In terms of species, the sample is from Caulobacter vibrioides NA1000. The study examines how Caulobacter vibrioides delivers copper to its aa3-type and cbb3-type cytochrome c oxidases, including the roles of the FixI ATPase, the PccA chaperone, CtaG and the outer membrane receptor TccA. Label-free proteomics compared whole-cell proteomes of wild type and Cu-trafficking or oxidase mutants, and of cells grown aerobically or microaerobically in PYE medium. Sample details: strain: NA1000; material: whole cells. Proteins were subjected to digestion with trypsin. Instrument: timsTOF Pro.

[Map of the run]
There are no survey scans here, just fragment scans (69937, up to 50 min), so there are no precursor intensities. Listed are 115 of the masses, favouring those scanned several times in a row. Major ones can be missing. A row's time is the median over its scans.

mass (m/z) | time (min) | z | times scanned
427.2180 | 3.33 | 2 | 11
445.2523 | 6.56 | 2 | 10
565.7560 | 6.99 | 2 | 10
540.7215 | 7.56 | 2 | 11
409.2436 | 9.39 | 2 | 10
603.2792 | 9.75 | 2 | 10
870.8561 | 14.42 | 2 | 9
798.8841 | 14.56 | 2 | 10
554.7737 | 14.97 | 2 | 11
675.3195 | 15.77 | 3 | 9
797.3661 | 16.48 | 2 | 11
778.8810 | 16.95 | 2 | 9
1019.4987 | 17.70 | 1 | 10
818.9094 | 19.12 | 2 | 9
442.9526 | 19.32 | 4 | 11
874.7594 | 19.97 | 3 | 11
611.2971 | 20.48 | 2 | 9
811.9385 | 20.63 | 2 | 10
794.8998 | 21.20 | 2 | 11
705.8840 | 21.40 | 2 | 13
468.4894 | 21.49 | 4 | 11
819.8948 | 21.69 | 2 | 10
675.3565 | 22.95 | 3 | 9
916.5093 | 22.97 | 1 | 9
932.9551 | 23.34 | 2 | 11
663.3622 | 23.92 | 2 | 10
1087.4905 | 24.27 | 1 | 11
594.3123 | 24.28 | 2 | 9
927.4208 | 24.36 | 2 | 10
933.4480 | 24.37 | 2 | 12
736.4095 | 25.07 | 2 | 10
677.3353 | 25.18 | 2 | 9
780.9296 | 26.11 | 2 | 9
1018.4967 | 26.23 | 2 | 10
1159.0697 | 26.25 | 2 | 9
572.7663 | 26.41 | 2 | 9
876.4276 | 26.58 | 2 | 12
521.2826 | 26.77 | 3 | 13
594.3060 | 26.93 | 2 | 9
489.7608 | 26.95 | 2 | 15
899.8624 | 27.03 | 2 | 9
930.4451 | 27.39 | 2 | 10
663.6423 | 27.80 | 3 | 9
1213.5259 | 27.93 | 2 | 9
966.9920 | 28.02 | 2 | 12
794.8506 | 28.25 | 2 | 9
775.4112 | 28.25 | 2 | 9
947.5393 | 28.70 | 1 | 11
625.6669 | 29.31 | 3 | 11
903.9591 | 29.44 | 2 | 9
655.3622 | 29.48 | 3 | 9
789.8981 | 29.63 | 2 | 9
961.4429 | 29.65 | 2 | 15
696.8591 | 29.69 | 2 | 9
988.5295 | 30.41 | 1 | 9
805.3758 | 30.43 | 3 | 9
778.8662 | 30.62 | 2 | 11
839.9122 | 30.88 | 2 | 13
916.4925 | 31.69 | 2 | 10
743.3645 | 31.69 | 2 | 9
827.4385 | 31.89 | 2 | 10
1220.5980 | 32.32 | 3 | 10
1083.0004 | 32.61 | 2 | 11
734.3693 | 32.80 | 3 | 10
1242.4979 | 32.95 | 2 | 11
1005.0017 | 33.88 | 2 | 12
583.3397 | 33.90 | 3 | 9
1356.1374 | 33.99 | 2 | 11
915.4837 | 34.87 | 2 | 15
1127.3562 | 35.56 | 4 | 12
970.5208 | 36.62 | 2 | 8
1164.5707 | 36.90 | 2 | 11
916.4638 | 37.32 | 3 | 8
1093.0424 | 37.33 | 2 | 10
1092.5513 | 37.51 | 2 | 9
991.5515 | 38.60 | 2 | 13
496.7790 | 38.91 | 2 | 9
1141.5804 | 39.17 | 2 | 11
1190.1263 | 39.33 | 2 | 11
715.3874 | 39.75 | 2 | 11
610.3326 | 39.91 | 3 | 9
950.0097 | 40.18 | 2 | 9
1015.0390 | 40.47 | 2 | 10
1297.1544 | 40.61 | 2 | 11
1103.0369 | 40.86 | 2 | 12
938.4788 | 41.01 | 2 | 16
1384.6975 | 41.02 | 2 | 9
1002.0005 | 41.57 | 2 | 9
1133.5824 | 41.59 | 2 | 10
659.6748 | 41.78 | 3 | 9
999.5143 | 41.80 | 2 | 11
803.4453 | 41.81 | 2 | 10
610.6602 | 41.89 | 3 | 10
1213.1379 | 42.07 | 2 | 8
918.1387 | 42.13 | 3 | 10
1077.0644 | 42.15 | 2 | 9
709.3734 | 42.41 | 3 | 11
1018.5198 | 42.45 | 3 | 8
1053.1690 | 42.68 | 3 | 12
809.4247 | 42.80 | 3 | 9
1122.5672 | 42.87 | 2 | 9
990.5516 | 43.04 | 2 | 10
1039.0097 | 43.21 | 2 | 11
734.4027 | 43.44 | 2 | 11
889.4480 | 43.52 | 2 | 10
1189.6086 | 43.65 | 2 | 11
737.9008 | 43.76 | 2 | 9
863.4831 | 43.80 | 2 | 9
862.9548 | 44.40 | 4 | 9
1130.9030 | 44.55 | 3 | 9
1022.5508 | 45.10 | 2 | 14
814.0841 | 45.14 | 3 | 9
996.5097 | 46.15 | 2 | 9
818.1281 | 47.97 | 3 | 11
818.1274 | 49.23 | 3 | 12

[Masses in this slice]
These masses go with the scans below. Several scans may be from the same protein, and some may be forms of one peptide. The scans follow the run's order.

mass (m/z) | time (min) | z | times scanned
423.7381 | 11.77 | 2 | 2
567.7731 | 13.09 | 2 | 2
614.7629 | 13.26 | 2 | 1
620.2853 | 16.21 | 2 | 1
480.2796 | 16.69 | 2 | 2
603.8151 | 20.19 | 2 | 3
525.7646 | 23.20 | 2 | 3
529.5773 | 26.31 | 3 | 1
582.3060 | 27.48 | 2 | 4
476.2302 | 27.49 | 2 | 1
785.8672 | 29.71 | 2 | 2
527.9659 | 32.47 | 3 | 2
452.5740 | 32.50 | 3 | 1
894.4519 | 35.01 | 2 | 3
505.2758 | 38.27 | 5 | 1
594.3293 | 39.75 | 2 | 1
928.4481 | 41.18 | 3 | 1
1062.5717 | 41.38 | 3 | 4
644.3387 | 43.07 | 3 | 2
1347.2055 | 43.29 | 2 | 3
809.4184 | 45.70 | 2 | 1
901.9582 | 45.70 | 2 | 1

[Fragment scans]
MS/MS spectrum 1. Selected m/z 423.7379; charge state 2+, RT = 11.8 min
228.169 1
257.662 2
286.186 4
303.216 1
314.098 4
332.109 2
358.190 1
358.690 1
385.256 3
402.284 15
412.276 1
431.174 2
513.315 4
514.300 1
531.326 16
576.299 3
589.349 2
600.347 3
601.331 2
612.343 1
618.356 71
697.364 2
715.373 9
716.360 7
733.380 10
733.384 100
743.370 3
Sequence: IDSEVKR (0.99)
Peak assignments: y6 at 733.38, y5 at 618.36, y4 at 531.33, y3 at 402.28, y6-H2O at 715.37, y6-NH3 at 716.36, y4-H2O at 513.32, int(DSE-H2O) at 314.10, y2-NH3 at 286.19, y3-NH3 at 385.26, y5-H2O at 600.35, int(DSE) at 332.11, y5-NH3 at 601.33, y2 at 303.22, y4-NH3 at 514.30, y6-H2O^2 at 358.19, int(VK) at 228.17

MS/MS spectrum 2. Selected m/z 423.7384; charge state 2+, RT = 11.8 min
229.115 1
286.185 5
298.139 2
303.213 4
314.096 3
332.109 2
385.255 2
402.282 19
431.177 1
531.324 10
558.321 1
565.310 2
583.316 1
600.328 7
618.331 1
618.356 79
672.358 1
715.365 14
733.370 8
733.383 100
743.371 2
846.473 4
The same precursor as scan 1 and at about the same time. Shared peaks include that scan's y2, y3, y4, y5 and y6.
Sequence: IDSEVKR (0.99)
Peak assignments: y6 at 733.38, y5 at 618.36, y3 at 402.28, y4 at 531.32, y2-NH3 at 286.19, parent at 846.47, y2 at 303.21, int(DSE-H2O) at 314.10, int(DSE) at 332.11, b3-H2O at 298.14, y3-NH3 at 385.26, b6 at 672.36, int(DSEV) at 431.18, b2 at 229.12

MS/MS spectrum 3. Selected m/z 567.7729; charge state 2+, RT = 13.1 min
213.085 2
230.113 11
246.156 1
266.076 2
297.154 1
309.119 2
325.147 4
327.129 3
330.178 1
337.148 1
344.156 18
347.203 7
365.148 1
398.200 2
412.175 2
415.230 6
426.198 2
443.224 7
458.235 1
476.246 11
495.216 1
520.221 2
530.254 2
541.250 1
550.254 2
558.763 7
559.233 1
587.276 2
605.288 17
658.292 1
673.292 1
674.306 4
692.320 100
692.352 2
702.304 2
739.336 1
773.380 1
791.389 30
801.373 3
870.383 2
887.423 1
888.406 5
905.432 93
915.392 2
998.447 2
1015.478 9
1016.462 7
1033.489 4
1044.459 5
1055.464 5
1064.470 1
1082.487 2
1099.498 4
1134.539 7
Sequence: TQNVSEETAR (0.99)
Peak assignments: y6 at 692.32, y8 at 905.43, y7 at 791.39, b3 at 344.16, y5 at 605.29, y4 at 476.25, b2 at 230.11, y9-H2O at 1015.48, b4 at 443.22, parent at 1134.54, y3 at 347.20, parent-H2O^2 at 558.76, y9-NH3 at 1016.46, a4 at 415.23, y8-NH3 at 888.41, y9 at 1033.49, y6-H2O at 674.31, b3-NH3 at 327.13, b4-NH3 at 426.20, y5-H2O at 587.28, b2-NH3 at 213.09, b5 at 530.25, y4-H2O at 458.24, y3-NH3 at 330.18, y2 at 246.16, y7-H2O at 773.38, y8-H2O at 887.42

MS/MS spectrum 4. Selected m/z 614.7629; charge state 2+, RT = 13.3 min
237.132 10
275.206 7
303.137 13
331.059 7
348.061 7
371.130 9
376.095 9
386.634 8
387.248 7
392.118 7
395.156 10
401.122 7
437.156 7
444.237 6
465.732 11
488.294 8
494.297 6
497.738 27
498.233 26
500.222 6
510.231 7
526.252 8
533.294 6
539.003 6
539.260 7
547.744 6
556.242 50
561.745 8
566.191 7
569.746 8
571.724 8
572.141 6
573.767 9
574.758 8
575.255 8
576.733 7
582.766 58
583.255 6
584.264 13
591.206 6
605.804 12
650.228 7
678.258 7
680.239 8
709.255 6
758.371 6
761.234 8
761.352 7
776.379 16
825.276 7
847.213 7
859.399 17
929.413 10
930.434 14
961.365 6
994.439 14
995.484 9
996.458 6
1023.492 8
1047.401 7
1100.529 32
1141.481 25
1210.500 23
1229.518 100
Sequence: SM[Oxidation]AM[Oxidation]NEEEKK (0.90)
Peak assignments: parent-CH4SO^2 at 582.77, y8^2 at 497.74, y9 at 1141.48, y6 at 776.38, y8 at 994.44, y8-CH4SO^2 at 465.73, y2 at 275.21, b7 at 825.28, y4 at 533.29, y6-H2O at 758.37

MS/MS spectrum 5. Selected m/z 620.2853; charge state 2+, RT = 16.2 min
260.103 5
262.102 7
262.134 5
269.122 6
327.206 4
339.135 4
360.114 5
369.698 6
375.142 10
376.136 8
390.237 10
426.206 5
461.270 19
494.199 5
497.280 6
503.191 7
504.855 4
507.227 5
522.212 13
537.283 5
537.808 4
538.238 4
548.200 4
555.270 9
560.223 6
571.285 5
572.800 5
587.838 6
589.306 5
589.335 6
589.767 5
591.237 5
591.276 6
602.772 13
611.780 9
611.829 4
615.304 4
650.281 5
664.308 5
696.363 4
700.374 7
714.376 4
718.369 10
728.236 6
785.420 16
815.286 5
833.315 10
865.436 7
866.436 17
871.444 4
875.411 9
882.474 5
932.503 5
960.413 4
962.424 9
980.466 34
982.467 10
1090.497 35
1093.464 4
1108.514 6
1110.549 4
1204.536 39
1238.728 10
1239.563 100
Sequence: MQDFEQAKDK (0.99)
Peak assignments: parent at 1239.56, y9-H2O at 1090.50, y8 at 980.47, y4 at 461.27, y6 at 718.37, y3 at 390.24, b7-NH3 at 833.32, parent-NH3^2 at 611.78, y6-H2O at 700.37, y7 at 865.44, y5 at 589.34, y9 at 1108.51, b2 at 260.10, b8-H2O at 960.41, b9 at 1093.46, b9-H2O^2 at 538.24

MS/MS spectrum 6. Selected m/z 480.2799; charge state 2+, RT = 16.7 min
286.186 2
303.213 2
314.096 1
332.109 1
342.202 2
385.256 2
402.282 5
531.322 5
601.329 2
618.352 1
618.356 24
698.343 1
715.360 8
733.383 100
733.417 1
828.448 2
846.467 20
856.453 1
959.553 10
Compared with scan 2, this peptide measures about 113.08 Da heavier. Shared peaks include that scan's y2, y3, y4, y5 and y6. Moved by the same mass: that scan's b2 to 342.20 (b3 here).
Sequence: LIDSEVKR (0.99)
Peak assignments: y6 at 733.38, y5 at 618.36, y7 at 846.47, parent at 959.55, y3 at 402.28, y4 at 531.32, b3 at 342.20, y7-H2O at 828.45, y2 at 303.21, y5-NH3 at 601.33, y2-NH3 at 286.19, y3-NH3 at 385.26, int(DSE-H2O) at 314.10, int(DSE) at 332.11

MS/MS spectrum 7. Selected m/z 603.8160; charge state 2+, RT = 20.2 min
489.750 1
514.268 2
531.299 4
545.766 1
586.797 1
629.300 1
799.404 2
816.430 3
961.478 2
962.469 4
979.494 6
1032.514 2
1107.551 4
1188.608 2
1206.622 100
Sequence: VQYGLDEARR (0.99)
Peak assignments: parent at 1206.62, y8 at 979.49, y9 at 1107.55, y4 at 531.30, y8-NH3 at 962.47, y7 at 816.43, y8-H2O at 961.48, y7-NH3 at 799.40, b9 at 1032.51, y4-NH3 at 514.27, y5-NH3 at 629.30, y9-NH3^2 at 545.77

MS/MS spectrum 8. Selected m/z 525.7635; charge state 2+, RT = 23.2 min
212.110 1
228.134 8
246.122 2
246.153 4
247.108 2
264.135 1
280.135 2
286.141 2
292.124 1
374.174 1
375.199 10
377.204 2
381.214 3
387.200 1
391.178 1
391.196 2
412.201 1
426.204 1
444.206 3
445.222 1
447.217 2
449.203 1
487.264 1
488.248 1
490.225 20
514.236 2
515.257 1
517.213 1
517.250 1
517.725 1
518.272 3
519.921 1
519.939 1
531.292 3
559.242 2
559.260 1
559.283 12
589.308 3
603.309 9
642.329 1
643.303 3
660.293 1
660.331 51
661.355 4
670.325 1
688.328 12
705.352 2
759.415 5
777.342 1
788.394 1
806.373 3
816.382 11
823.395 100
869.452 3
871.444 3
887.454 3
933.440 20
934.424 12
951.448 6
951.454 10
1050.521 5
Compared with scan 7, the neutral mass is about 156.11 Da lighter. Moved by the same mass: that scan's y4 to 375.20 (y3 here), y7 to 660.33 (y6 here), y8 to 823.40 (y7 here), y9 to 951.45 (y8 here).
Sequence: VQYGLDEAR (0.99)
Peak assignments: y7 at 823.40, y6 at 660.33, y8-H2O at 933.44, y4 at 490.23, y8-NH3 at 934.42, y8 at 951.45, y3 at 375.20, y5 at 603.31, b2 at 228.13, parent at 1050.52, y2 at 246.15, y6-NH3 at 643.30, y7-NH3 at 806.37, int(GLD) at 286.14, b3 at 391.20, y7^2 at 412.20, parent-NH3^2 at 517.25, int(YGLD) at 449.20, b3-NH3 at 374.17

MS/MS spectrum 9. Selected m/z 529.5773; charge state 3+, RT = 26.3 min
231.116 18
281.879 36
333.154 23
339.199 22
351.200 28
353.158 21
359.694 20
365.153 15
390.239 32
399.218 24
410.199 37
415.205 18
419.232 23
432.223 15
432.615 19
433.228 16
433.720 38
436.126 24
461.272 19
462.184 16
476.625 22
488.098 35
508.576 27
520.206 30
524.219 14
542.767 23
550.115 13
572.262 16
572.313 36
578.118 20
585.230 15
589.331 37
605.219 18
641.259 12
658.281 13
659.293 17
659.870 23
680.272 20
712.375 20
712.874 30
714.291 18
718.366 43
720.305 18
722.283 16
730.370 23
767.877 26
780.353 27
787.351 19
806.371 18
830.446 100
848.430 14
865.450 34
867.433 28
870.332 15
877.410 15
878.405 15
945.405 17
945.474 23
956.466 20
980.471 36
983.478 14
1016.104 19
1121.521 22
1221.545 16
Compared with scan 5, the neutral mass is about 347.15 Da heavier. Shared peaks include that scan's y3, y4, y5, y6, y7 and y8.
Sequence: MVTM[Oxidation]QDFEQAKDK (0.90) / M[Oxidation]VTMQDFEQAKDK (0.10)
Peak assignments under the best match: y6 at 718.37, y5 at 589.33, y5-NH3 at 572.31, y8 at 980.47, y7 at 865.45, y3 at 390.24, int(QDFE) at 520.21, y6^2 at 359.69, y4 at 461.27, b2 at 231.12, b4-CH4SO at 415.21, y7^2 at 433.23, b6 at 722.28, y7-NH3 at 848.43

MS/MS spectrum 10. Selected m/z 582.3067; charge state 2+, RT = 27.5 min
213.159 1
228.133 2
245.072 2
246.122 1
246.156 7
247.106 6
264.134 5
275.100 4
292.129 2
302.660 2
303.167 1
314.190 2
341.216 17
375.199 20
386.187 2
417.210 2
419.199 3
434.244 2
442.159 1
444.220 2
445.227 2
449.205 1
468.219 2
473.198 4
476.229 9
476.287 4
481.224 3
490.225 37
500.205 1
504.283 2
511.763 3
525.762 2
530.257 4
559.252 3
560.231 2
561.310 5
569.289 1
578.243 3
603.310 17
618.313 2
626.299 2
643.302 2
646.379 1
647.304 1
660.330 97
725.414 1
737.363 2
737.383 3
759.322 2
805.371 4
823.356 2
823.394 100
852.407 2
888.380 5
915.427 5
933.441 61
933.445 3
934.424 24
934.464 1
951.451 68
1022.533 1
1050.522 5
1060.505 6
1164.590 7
Against scan 8, the neutral mass is about 113.09 Da heavier. The peaks in common include scan 8's y2, y3, y4, y5, y6, y7 and y8. Shifted by that mass: that scan's b2 to 341.22 (b3 here), b3 to 504.28 (b4 here).
Sequence: LVQYGLDEAR (0.99)
Peak assignments: y7 at 823.39, y6 at 660.33, y8 at 951.45, y8-H2O at 933.44, y4 at 490.23, y8-NH3 at 934.42, y3 at 375.20, b3 at 341.22, y5 at 603.31, y8^2 at 476.23, y2 at 246.16, int(QY-CO) at 264.13, b5 at 561.31, y9 at 1050.52, a4 at 476.29, y4-NH3 at 473.20, y6-NH3 at 643.30, y9^2 at 525.76, int(QY) at 292.13, int(VQ) at 228.13, b4 at 504.28, int(YGLD) at 449.21, b2 at 213.16

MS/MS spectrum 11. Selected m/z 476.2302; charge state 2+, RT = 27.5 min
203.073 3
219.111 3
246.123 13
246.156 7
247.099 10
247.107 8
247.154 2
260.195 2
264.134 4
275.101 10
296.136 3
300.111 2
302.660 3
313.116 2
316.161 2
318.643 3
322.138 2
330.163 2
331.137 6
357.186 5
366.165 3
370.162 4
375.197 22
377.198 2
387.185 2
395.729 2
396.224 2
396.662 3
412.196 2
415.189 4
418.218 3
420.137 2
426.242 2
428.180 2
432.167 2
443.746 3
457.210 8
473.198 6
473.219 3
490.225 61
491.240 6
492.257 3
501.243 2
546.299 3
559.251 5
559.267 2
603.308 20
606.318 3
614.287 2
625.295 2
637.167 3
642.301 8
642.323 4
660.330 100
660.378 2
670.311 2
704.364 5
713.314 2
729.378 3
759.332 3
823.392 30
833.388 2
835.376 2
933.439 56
Against scan 8, this peptide measures about 99.07 Da lighter. Recurring here: scan 8's y2, y3, y4, y5, y6, y7 and y7^2.
Sequence: QYGLDEAR (0.99)
Peak assignments: y6 at 660.33, y4 at 490.23, y7 at 823.39, y3 at 375.20, y5 at 603.31, b2-NH3 at 275.10, y2 at 246.16, y4-NH3 at 473.20, b3-H2O at 331.14, b5-H2O at 559.25, y3-H2O at 357.19, y6-H2O at 642.32, a2 at 264.13, b7-H2O at 759.33, y7^2 at 412.20

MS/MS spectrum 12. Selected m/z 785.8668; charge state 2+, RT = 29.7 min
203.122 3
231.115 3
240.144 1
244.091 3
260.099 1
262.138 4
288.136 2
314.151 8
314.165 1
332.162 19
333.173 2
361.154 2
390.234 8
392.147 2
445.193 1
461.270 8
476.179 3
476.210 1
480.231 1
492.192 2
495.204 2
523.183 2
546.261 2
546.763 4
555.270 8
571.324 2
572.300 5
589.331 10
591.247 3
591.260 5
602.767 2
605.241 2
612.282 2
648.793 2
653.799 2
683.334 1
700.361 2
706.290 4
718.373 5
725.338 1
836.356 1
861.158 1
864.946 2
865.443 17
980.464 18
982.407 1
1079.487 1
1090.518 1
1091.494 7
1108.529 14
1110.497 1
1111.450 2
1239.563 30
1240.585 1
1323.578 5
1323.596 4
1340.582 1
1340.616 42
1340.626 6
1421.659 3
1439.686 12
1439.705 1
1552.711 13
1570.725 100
Against scan 9, this peptide measures about 15.99 Da lighter. Shared peaks include that scan's b2, y3, y4, y5, y6, y7 and y8. Moved by the same mass: scan 9's b6 to 706.29.
Sequence: MVTMQDFEQAKDK (0.99)
Peak assignments: parent at 1570.73, y11 at 1340.62, y10 at 1239.56, b3 at 332.16, y8 at 980.46, y7 at 865.44, y9 at 1108.53, y12 at 1439.69, y5 at 589.33, y3 at 390.23, b3-H2O at 314.15, y4 at 461.27, y9-NH3 at 1091.49, y6 at 718.37, b5 at 591.26, y5-NH3 at 572.30, y11-NH3 at 1323.60, b6 at 706.29, y2 at 262.14, a2 at 203.12, int(TMQD) at 476.18, b2 at 231.12, y12-H2O at 1421.66, int(QD) at 244.09, y5-H2O at 571.32, y9-NH3^2 at 546.26, y6-H2O at 700.36, int(DFE) at 392.15, int(TMQ) at 361.15, y9-H2O at 1090.52, b4-H2O at 445.19, int(FEQA) at 476.21, b8 at 982.41

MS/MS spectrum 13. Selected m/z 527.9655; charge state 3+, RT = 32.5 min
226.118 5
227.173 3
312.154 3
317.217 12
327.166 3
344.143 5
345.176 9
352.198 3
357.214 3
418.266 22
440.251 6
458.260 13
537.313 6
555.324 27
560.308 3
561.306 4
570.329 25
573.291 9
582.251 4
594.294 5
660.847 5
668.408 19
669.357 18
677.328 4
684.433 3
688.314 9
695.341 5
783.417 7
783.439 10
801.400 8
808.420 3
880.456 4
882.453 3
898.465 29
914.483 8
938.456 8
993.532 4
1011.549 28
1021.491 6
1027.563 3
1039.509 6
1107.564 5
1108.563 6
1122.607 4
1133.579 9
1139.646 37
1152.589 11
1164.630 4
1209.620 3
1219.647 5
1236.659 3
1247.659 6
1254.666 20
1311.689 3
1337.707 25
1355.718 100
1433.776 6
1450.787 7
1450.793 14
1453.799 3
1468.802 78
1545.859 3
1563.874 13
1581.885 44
Sequence: ILTDKIDDLHTLGK (0.99)
Peak assignments: y12 at 1355.72, y13 at 1468.80, parent at 1581.89, y10 at 1139.65, y8 at 898.47, y9 at 1011.55, y5 at 555.32, y10^2 at 570.33, y12-H2O at 1337.71, y4 at 418.27, y11 at 1254.67, y6 at 668.41, y12-H2O^2 at 669.36, y13-H2O at 1450.79, int(LTDK) at 458.26, y3 at 317.22, y7 at 783.44, int(TDK) at 345.18, b8 at 914.48, y5-H2O at 537.31, b11-H2O at 1247.66, int(IDD) at 344.14, b10 at 1164.63, y10-NH3 at 1122.61, y9-H2O at 993.53, y8-H2O at 880.46, y11-H2O at 1236.66, int(DKI) at 357.21, int(TDK-H2O) at 327.17, b2 at 227.17, b6 at 684.43, int(LHT) at 352.20, b9 at 1027.56

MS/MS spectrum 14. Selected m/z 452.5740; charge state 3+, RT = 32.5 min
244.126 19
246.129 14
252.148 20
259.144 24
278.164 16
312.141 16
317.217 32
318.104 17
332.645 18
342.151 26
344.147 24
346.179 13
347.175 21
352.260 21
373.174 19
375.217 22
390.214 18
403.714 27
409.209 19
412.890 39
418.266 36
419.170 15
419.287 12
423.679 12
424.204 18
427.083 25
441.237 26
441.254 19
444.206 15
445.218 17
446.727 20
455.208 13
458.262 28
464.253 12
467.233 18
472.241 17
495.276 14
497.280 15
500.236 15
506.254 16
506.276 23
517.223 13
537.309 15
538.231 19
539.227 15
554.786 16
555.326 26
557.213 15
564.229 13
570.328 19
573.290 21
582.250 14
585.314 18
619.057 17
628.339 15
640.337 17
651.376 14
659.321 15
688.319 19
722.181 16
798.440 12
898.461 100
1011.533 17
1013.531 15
Relative to scan 13, the neutral mass is about 226.17 Da lighter. Shared peaks include scan 13's y3, y4, y5, y8, y9 and y10^2. Moved by the same mass: scan 13's b6 to 458.26 (b4 here), b8 to 688.32 (b6 here).
Sequence: TDKIDDLHTLGK (0.99)
Peak assignments: y8 at 898.46, y4 at 418.27, y3 at 317.22, b4 at 458.26, y5 at 555.33, b4-NH3 at 441.24, int(IDD) at 344.15, y9^2 at 506.28, b5 at 573.29, y10^2 at 570.33, b6 at 688.32, int(DKID) at 472.24, y9 at 1011.53, y5^2 at 278.16, y5-H2O at 537.31, y9-H2O^2 at 497.28, y6-NH3 at 651.38

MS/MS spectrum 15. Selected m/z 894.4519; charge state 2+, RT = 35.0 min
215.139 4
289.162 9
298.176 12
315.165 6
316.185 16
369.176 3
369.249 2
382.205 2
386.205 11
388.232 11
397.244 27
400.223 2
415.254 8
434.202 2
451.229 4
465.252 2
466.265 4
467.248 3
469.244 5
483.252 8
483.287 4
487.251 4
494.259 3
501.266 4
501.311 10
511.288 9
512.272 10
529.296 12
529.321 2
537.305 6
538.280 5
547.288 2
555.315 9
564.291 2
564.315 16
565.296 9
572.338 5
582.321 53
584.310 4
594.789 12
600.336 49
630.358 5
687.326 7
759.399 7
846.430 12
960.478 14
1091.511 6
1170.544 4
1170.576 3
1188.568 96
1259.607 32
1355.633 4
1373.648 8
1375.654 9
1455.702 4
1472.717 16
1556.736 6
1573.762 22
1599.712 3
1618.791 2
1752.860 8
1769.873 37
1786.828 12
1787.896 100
Sequence: TLTVNAPMNSEELVNR (0.99)
Peak assignments: parent at 1787.90, y10 at 1188.57, b6-H2O at 582.32, b6 at 600.34, y11 at 1259.61, b4-H2O at 397.24, y14 at 1573.76, y13 at 1472.72, b3 at 316.19, y8 at 960.48, b5 at 529.30, y10^2 at 594.79, b3-H2O at 298.18, y7 at 846.43, int(TVNA) at 386.21, y3 at 388.23, b5-NH3 at 512.27, y4 at 501.31, y2 at 289.16, b5-H2O at 511.29, y12 at 1373.65, b4 at 415.25, y6 at 759.40, y12^2 at 687.33, y14-NH3 at 1556.74, int(TVN) at 315.17, y9 at 1091.51, y5 at 630.36, a6 at 572.34, y10-H2O at 1170.54, y13-NH3 at 1455.70, b2 at 215.14, y12-H2O at 1355.63, int(VNAP) at 382.21

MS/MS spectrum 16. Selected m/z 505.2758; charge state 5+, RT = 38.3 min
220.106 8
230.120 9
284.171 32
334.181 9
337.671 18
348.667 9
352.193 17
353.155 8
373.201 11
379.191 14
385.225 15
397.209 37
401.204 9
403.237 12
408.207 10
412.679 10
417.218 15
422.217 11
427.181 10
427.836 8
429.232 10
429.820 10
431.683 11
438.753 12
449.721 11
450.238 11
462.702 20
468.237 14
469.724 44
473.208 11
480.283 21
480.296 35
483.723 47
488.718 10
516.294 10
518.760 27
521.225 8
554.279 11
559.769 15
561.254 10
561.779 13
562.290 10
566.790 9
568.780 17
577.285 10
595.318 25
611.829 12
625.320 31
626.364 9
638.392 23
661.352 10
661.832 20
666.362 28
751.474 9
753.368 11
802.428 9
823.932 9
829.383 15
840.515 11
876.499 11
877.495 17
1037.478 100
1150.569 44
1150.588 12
Sequence: LTAYHEGGHAIVALNVPLADPVHK (0.90)
Peak assignments: b10 at 1037.48, b9^2 at 483.72, b11 at 1150.57, int(PLAD) at 397.21, y4 at 480.30, y2 at 284.17, b12^2 at 625.32, y6 at 666.36, y5 at 595.32, b12^3 at 417.22, b8 at 829.38, y8^2 at 438.75, y8 at 876.50, b11-H2O^2 at 566.79, b16^2 at 823.93

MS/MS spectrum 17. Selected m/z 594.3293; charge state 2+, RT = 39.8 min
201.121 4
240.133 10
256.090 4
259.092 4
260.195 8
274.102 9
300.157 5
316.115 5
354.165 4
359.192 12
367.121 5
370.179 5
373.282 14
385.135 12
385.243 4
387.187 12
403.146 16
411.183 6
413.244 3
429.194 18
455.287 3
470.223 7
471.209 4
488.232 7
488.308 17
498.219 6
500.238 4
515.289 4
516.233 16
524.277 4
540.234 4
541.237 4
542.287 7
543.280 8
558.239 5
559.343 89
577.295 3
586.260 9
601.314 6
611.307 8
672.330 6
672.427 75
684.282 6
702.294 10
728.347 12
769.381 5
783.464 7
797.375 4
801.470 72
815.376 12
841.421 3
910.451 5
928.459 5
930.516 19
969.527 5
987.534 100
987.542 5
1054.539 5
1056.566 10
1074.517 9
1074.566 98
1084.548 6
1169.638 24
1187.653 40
Sequence: LSGEEIADILK (0.99)
Peak assignments: y9 at 987.53, y10 at 1074.57, y5 at 559.34, y6 at 672.43, y7 at 801.47, parent at 1187.65, y8 at 930.52, int(GEEI) at 429.19, y4 at 488.31, int(SGEE) at 403.15, b5 at 516.23, y3 at 373.28, b4 at 387.19, a4 at 359.19, b8 at 815.38, y10-H2O at 1056.57, b3-H2O at 240.13, int(SGE) at 274.10, b6-H2O at 611.31, y2 at 260.20, y7-H2O at 783.46, a5 at 488.23, b5-H2O at 498.22, int(IAD) at 300.16, int(GEE) at 316.12, b9-H2O at 910.45, b9 at 928.46, y9-H2O at 969.53, int(EE) at 259.09, b8-H2O at 797.38, int(SGE-H2O) at 256.09, b2 at 201.12

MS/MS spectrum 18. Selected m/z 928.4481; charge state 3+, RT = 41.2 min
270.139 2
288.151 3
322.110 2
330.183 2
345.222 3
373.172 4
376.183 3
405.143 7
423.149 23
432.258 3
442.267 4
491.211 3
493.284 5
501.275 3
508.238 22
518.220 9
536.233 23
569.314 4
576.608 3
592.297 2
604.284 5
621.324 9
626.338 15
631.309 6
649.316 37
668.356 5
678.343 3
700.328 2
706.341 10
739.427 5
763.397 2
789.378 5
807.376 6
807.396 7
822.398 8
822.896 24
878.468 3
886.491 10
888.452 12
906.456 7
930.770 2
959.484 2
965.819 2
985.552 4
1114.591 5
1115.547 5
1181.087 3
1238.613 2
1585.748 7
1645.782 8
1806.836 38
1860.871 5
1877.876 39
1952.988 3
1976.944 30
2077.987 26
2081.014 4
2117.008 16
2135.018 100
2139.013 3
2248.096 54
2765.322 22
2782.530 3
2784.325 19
Sequence: GYSDILGTVAYGDNQDEVFLGHSVAR (0.99)
Peak assignments: y20 at 2135.02, y21 at 2248.10, y17 at 1877.88, y16 at 1806.84, b6 at 649.32, y18 at 1976.94, y19 at 2077.99, b5 at 536.23, b4 at 423.15, a5 at 508.24, y20-H2O at 2117.01, y6 at 626.34, b9-H2O at 888.45, b7 at 706.34, y8 at 886.49, a6 at 621.32, b5-H2O at 518.22, y15^2 at 822.40, b9 at 906.46, b4-H2O at 405.14, b8 at 807.40, b6-H2O at 631.31, y21-H2O^2 at 1115.55, b8-H2O at 789.38, y10 at 1114.59, y9^2 at 493.28, y7 at 739.43, y17-NH3 at 1860.87, y5 at 569.31, y9 at 985.55, a7 at 678.34, y22^2 at 1181.09, int(DEVF) at 491.21, y3 at 345.22, y4 at 432.26, b10-H2O at 959.48, y23^2 at 1238.61

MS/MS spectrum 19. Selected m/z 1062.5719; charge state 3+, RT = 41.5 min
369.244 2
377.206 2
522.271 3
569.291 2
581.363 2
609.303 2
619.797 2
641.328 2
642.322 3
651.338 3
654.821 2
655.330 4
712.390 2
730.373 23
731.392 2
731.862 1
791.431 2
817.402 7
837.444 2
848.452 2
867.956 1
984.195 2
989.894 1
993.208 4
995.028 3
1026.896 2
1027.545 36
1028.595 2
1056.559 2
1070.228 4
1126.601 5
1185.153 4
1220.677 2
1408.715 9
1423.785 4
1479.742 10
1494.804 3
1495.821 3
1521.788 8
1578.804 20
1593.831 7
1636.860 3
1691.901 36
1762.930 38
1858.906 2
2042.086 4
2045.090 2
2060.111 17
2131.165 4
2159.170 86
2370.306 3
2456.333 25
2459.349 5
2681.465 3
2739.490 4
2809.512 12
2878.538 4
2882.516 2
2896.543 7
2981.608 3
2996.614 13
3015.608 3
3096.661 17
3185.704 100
Sequence: GIPPKREEEEAATAVIAPSLVPLSPGAGASVTA (0.90)
Peak assignments: parent at 3185.70, b21 at 2159.17, b17 at 1762.93, y12 at 1027.55, b16 at 1691.90, b24 at 2456.33, y9 at 730.37, b15 at 1578.80, b20 at 2060.11, b32 at 3096.66, b29 at 2809.51, b14 at 1479.74, b13 at 1408.72, b30 at 2896.54, y10 at 817.40, y13 at 1126.60, b23^2 at 1185.15, b20-H2O at 2042.09, b30-H2O at 2878.54, a21 at 2131.17, y16 at 1423.79, y31 at 3015.61, b27 at 2681.47, y17 at 1494.80, y4 at 377.21, parent-H2O^3 at 1056.56, b16-H2O^2 at 837.44, b14-NH3^2 at 731.86

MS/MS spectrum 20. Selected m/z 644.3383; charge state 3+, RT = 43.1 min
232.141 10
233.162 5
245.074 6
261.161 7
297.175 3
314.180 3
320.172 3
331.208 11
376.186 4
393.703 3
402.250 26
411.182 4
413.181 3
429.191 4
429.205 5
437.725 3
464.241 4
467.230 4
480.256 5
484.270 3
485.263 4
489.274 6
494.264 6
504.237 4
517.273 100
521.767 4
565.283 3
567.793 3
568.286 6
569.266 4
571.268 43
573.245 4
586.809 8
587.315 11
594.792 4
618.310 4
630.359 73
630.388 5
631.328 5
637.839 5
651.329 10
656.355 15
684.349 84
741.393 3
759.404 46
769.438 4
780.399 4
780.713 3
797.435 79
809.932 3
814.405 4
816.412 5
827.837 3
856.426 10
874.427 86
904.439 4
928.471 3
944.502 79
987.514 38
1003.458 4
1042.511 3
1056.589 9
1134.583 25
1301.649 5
Sequence: KNAPC[Carbamidomethyl]IIFIDEIDAVGR (0.99)
Peak assignments: y5 at 517.27, y8 at 874.43, b6 at 684.35, b8 at 944.50, b7 at 797.44, y6 at 630.36, y7 at 759.40, b5 at 571.27, y9 at 987.51, y4 at 402.25, y10 at 1134.58, a6 at 656.36, y3 at 331.21, y2 at 232.14, y8-H2O at 856.43, b11^2 at 651.33, b10^2 at 586.81, int(IF) at 261.16, y9^2 at 494.26, int(IFID) at 489.27, b11 at 1301.65, y8-NH3^2 at 429.21, int(PC[Carbamidomethyl]IIF) at 631.33, a7 at 769.44, b8-NH3^2 at 464.24, y9-H2O^2 at 485.26, int(FID) at 376.19, b7-NH3 at 780.40, y8^2 at 437.73, b3 at 314.18, y7-H2O at 741.39, y10^2 at 567.79

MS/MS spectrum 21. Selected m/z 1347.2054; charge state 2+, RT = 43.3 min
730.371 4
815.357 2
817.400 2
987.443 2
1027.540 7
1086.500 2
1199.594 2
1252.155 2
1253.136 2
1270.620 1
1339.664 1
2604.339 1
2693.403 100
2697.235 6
Against scan 19, this peptide measures about 492.30 Da lighter. The peaks in common include that scan's y9, y10 and y12. Moved by the same mass: scan 19's b14 to 987.44 (b9 here), b15 to 1086.50 (b10 here), b16 to 1199.59 (b11 here), b17 to 1270.62 (b12 here), b32 to 2604.34 (b27 here).
Sequence: REEEEAATAVIAPSLVPLSPGAGASVTA (0.90)
Peak assignments: parent at 2693.40, y12 at 1027.54, y9 at 730.37, b9 at 987.44, b11 at 1199.59, b7 at 815.36, b26^2 at 1252.16, y10 at 817.40, b10 at 1086.50, b12 at 1270.62, b27 at 2604.34

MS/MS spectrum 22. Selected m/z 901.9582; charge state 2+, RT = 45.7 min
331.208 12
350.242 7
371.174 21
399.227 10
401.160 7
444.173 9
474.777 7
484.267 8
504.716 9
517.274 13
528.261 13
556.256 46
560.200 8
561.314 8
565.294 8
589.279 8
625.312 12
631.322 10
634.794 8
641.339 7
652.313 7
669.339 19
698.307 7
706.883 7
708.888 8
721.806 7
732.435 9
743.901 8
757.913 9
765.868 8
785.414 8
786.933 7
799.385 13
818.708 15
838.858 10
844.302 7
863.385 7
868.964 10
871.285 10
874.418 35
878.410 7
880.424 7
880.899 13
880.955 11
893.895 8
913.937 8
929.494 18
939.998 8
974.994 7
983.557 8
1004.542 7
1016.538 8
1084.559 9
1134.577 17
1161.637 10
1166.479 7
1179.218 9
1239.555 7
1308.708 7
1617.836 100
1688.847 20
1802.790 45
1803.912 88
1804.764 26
Compared with scan 20, the neutral mass is about 128.09 Da lighter. The peaks in common include that scan's y3, y5, y8 and y10. Shifted by that mass: that scan's b6 to 556.26 (b5 here), b7 to 669.34 (b6 here).
Sequence: NAPC[Carbamidomethyl]IIFIDEIDAVGR (0.90)
Peak assignments: y14 at 1617.84, b5 at 556.26, y8 at 874.42, int(PC[Carbamidomethyl]I) at 371.17, y15 at 1688.85, b6 at 669.34, b8 at 929.49, y10 at 1134.58, y5 at 517.27, a5 at 528.26, b7-NH3 at 799.39, y3 at 331.21, b6-NH3 at 652.31

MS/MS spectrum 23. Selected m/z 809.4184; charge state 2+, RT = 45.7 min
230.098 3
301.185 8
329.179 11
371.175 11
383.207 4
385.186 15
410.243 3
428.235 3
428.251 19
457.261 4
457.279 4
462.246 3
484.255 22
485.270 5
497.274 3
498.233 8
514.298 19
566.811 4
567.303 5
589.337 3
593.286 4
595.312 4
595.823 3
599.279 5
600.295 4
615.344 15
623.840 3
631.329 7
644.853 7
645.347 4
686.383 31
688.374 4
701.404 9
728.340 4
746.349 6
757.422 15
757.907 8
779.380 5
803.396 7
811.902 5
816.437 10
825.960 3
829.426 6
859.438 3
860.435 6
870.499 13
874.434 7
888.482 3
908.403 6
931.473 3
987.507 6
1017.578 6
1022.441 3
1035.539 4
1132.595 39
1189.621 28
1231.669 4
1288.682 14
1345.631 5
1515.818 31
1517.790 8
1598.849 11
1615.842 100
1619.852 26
Compared with scan 22, this peptide measures about 185.08 Da lighter. Recurring here: scan 22's y8. Shifted by that mass: scan 22's b5 to 371.18 (b3 here), b6 to 484.26 (b4 here).
Sequence: PC[Carbamidomethyl]IIFIDEIDAVGR (0.60)
Peak assignments: b4 at 484.26, b3 at 371.18, b5 at 631.33, y8 at 874.43, y9 at 987.51, b7 at 859.44, a2 at 230.10

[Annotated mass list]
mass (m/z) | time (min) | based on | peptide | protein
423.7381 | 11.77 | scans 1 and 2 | IDSEVKR | ftsH
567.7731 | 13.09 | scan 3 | TQNVSEETAR | ftsH
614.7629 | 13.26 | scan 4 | SM[Oxidation]AM[Oxidation]NEEEKK | ftsH
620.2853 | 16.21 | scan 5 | MQDFEQAKDK | ftsH
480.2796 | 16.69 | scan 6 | LIDSEVKR | ftsH
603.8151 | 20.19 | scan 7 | VQYGLDEARR | ftsH
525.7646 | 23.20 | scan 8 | VQYGLDEAR | ftsH
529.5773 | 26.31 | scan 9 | MVTM[Oxidation]QDFEQAKDK (site uncertain) | ftsH
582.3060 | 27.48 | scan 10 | LVQYGLDEAR | ftsH
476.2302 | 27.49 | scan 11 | QYGLDEAR | ftsH
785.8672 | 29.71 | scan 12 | MVTMQDFEQAKDK | ftsH
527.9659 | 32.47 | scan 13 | ILTDKIDDLHTLGK | ftsH
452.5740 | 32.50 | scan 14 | TDKIDDLHTLGK | ftsH
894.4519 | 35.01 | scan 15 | TLTVNAPMNSEELVNR | ftsH
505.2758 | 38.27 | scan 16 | LTAYHEGGHAIVALNVPLADPVHK | ftsH
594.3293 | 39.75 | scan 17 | LSGEEIADILK | ftsH
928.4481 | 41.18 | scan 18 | GYSDILGTVAYGDNQDEVFLGHSVAR | ftsH
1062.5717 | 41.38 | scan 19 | GIPPKREEEEAATAVIAPSLVPLSPGAGASVTA | ftsH
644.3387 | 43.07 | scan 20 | KNAPC[Carbamidomethyl]IIFIDEIDAVGR | ftsH
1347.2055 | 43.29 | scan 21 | REEEEAATAVIAPSLVPLSPGAGASVTA | ftsH
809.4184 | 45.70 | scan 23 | PC[Carbamidomethyl]IIFIDEIDAVGR (uncertain) | ftsH, if the peptide is right
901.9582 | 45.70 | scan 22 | NAPC[Carbamidomethyl]IIFIDEIDAVGR | ftsH

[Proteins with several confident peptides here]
- Scans 1, 2, 3, 4, 5, 6, 7, 8, 9, 10, 11, 12, 13, 14, 15, 16, 17, 18, 19, 20, 21 and 22: 20 peptides of ATP-dependent zinc metalloprotease FtsH (ftsH, B8H444). These scans cover residues 67-82, 241-257, 378-390, 399-432, 507-575 and 583-626 of its 626 residues. Scan 23 may belong here too.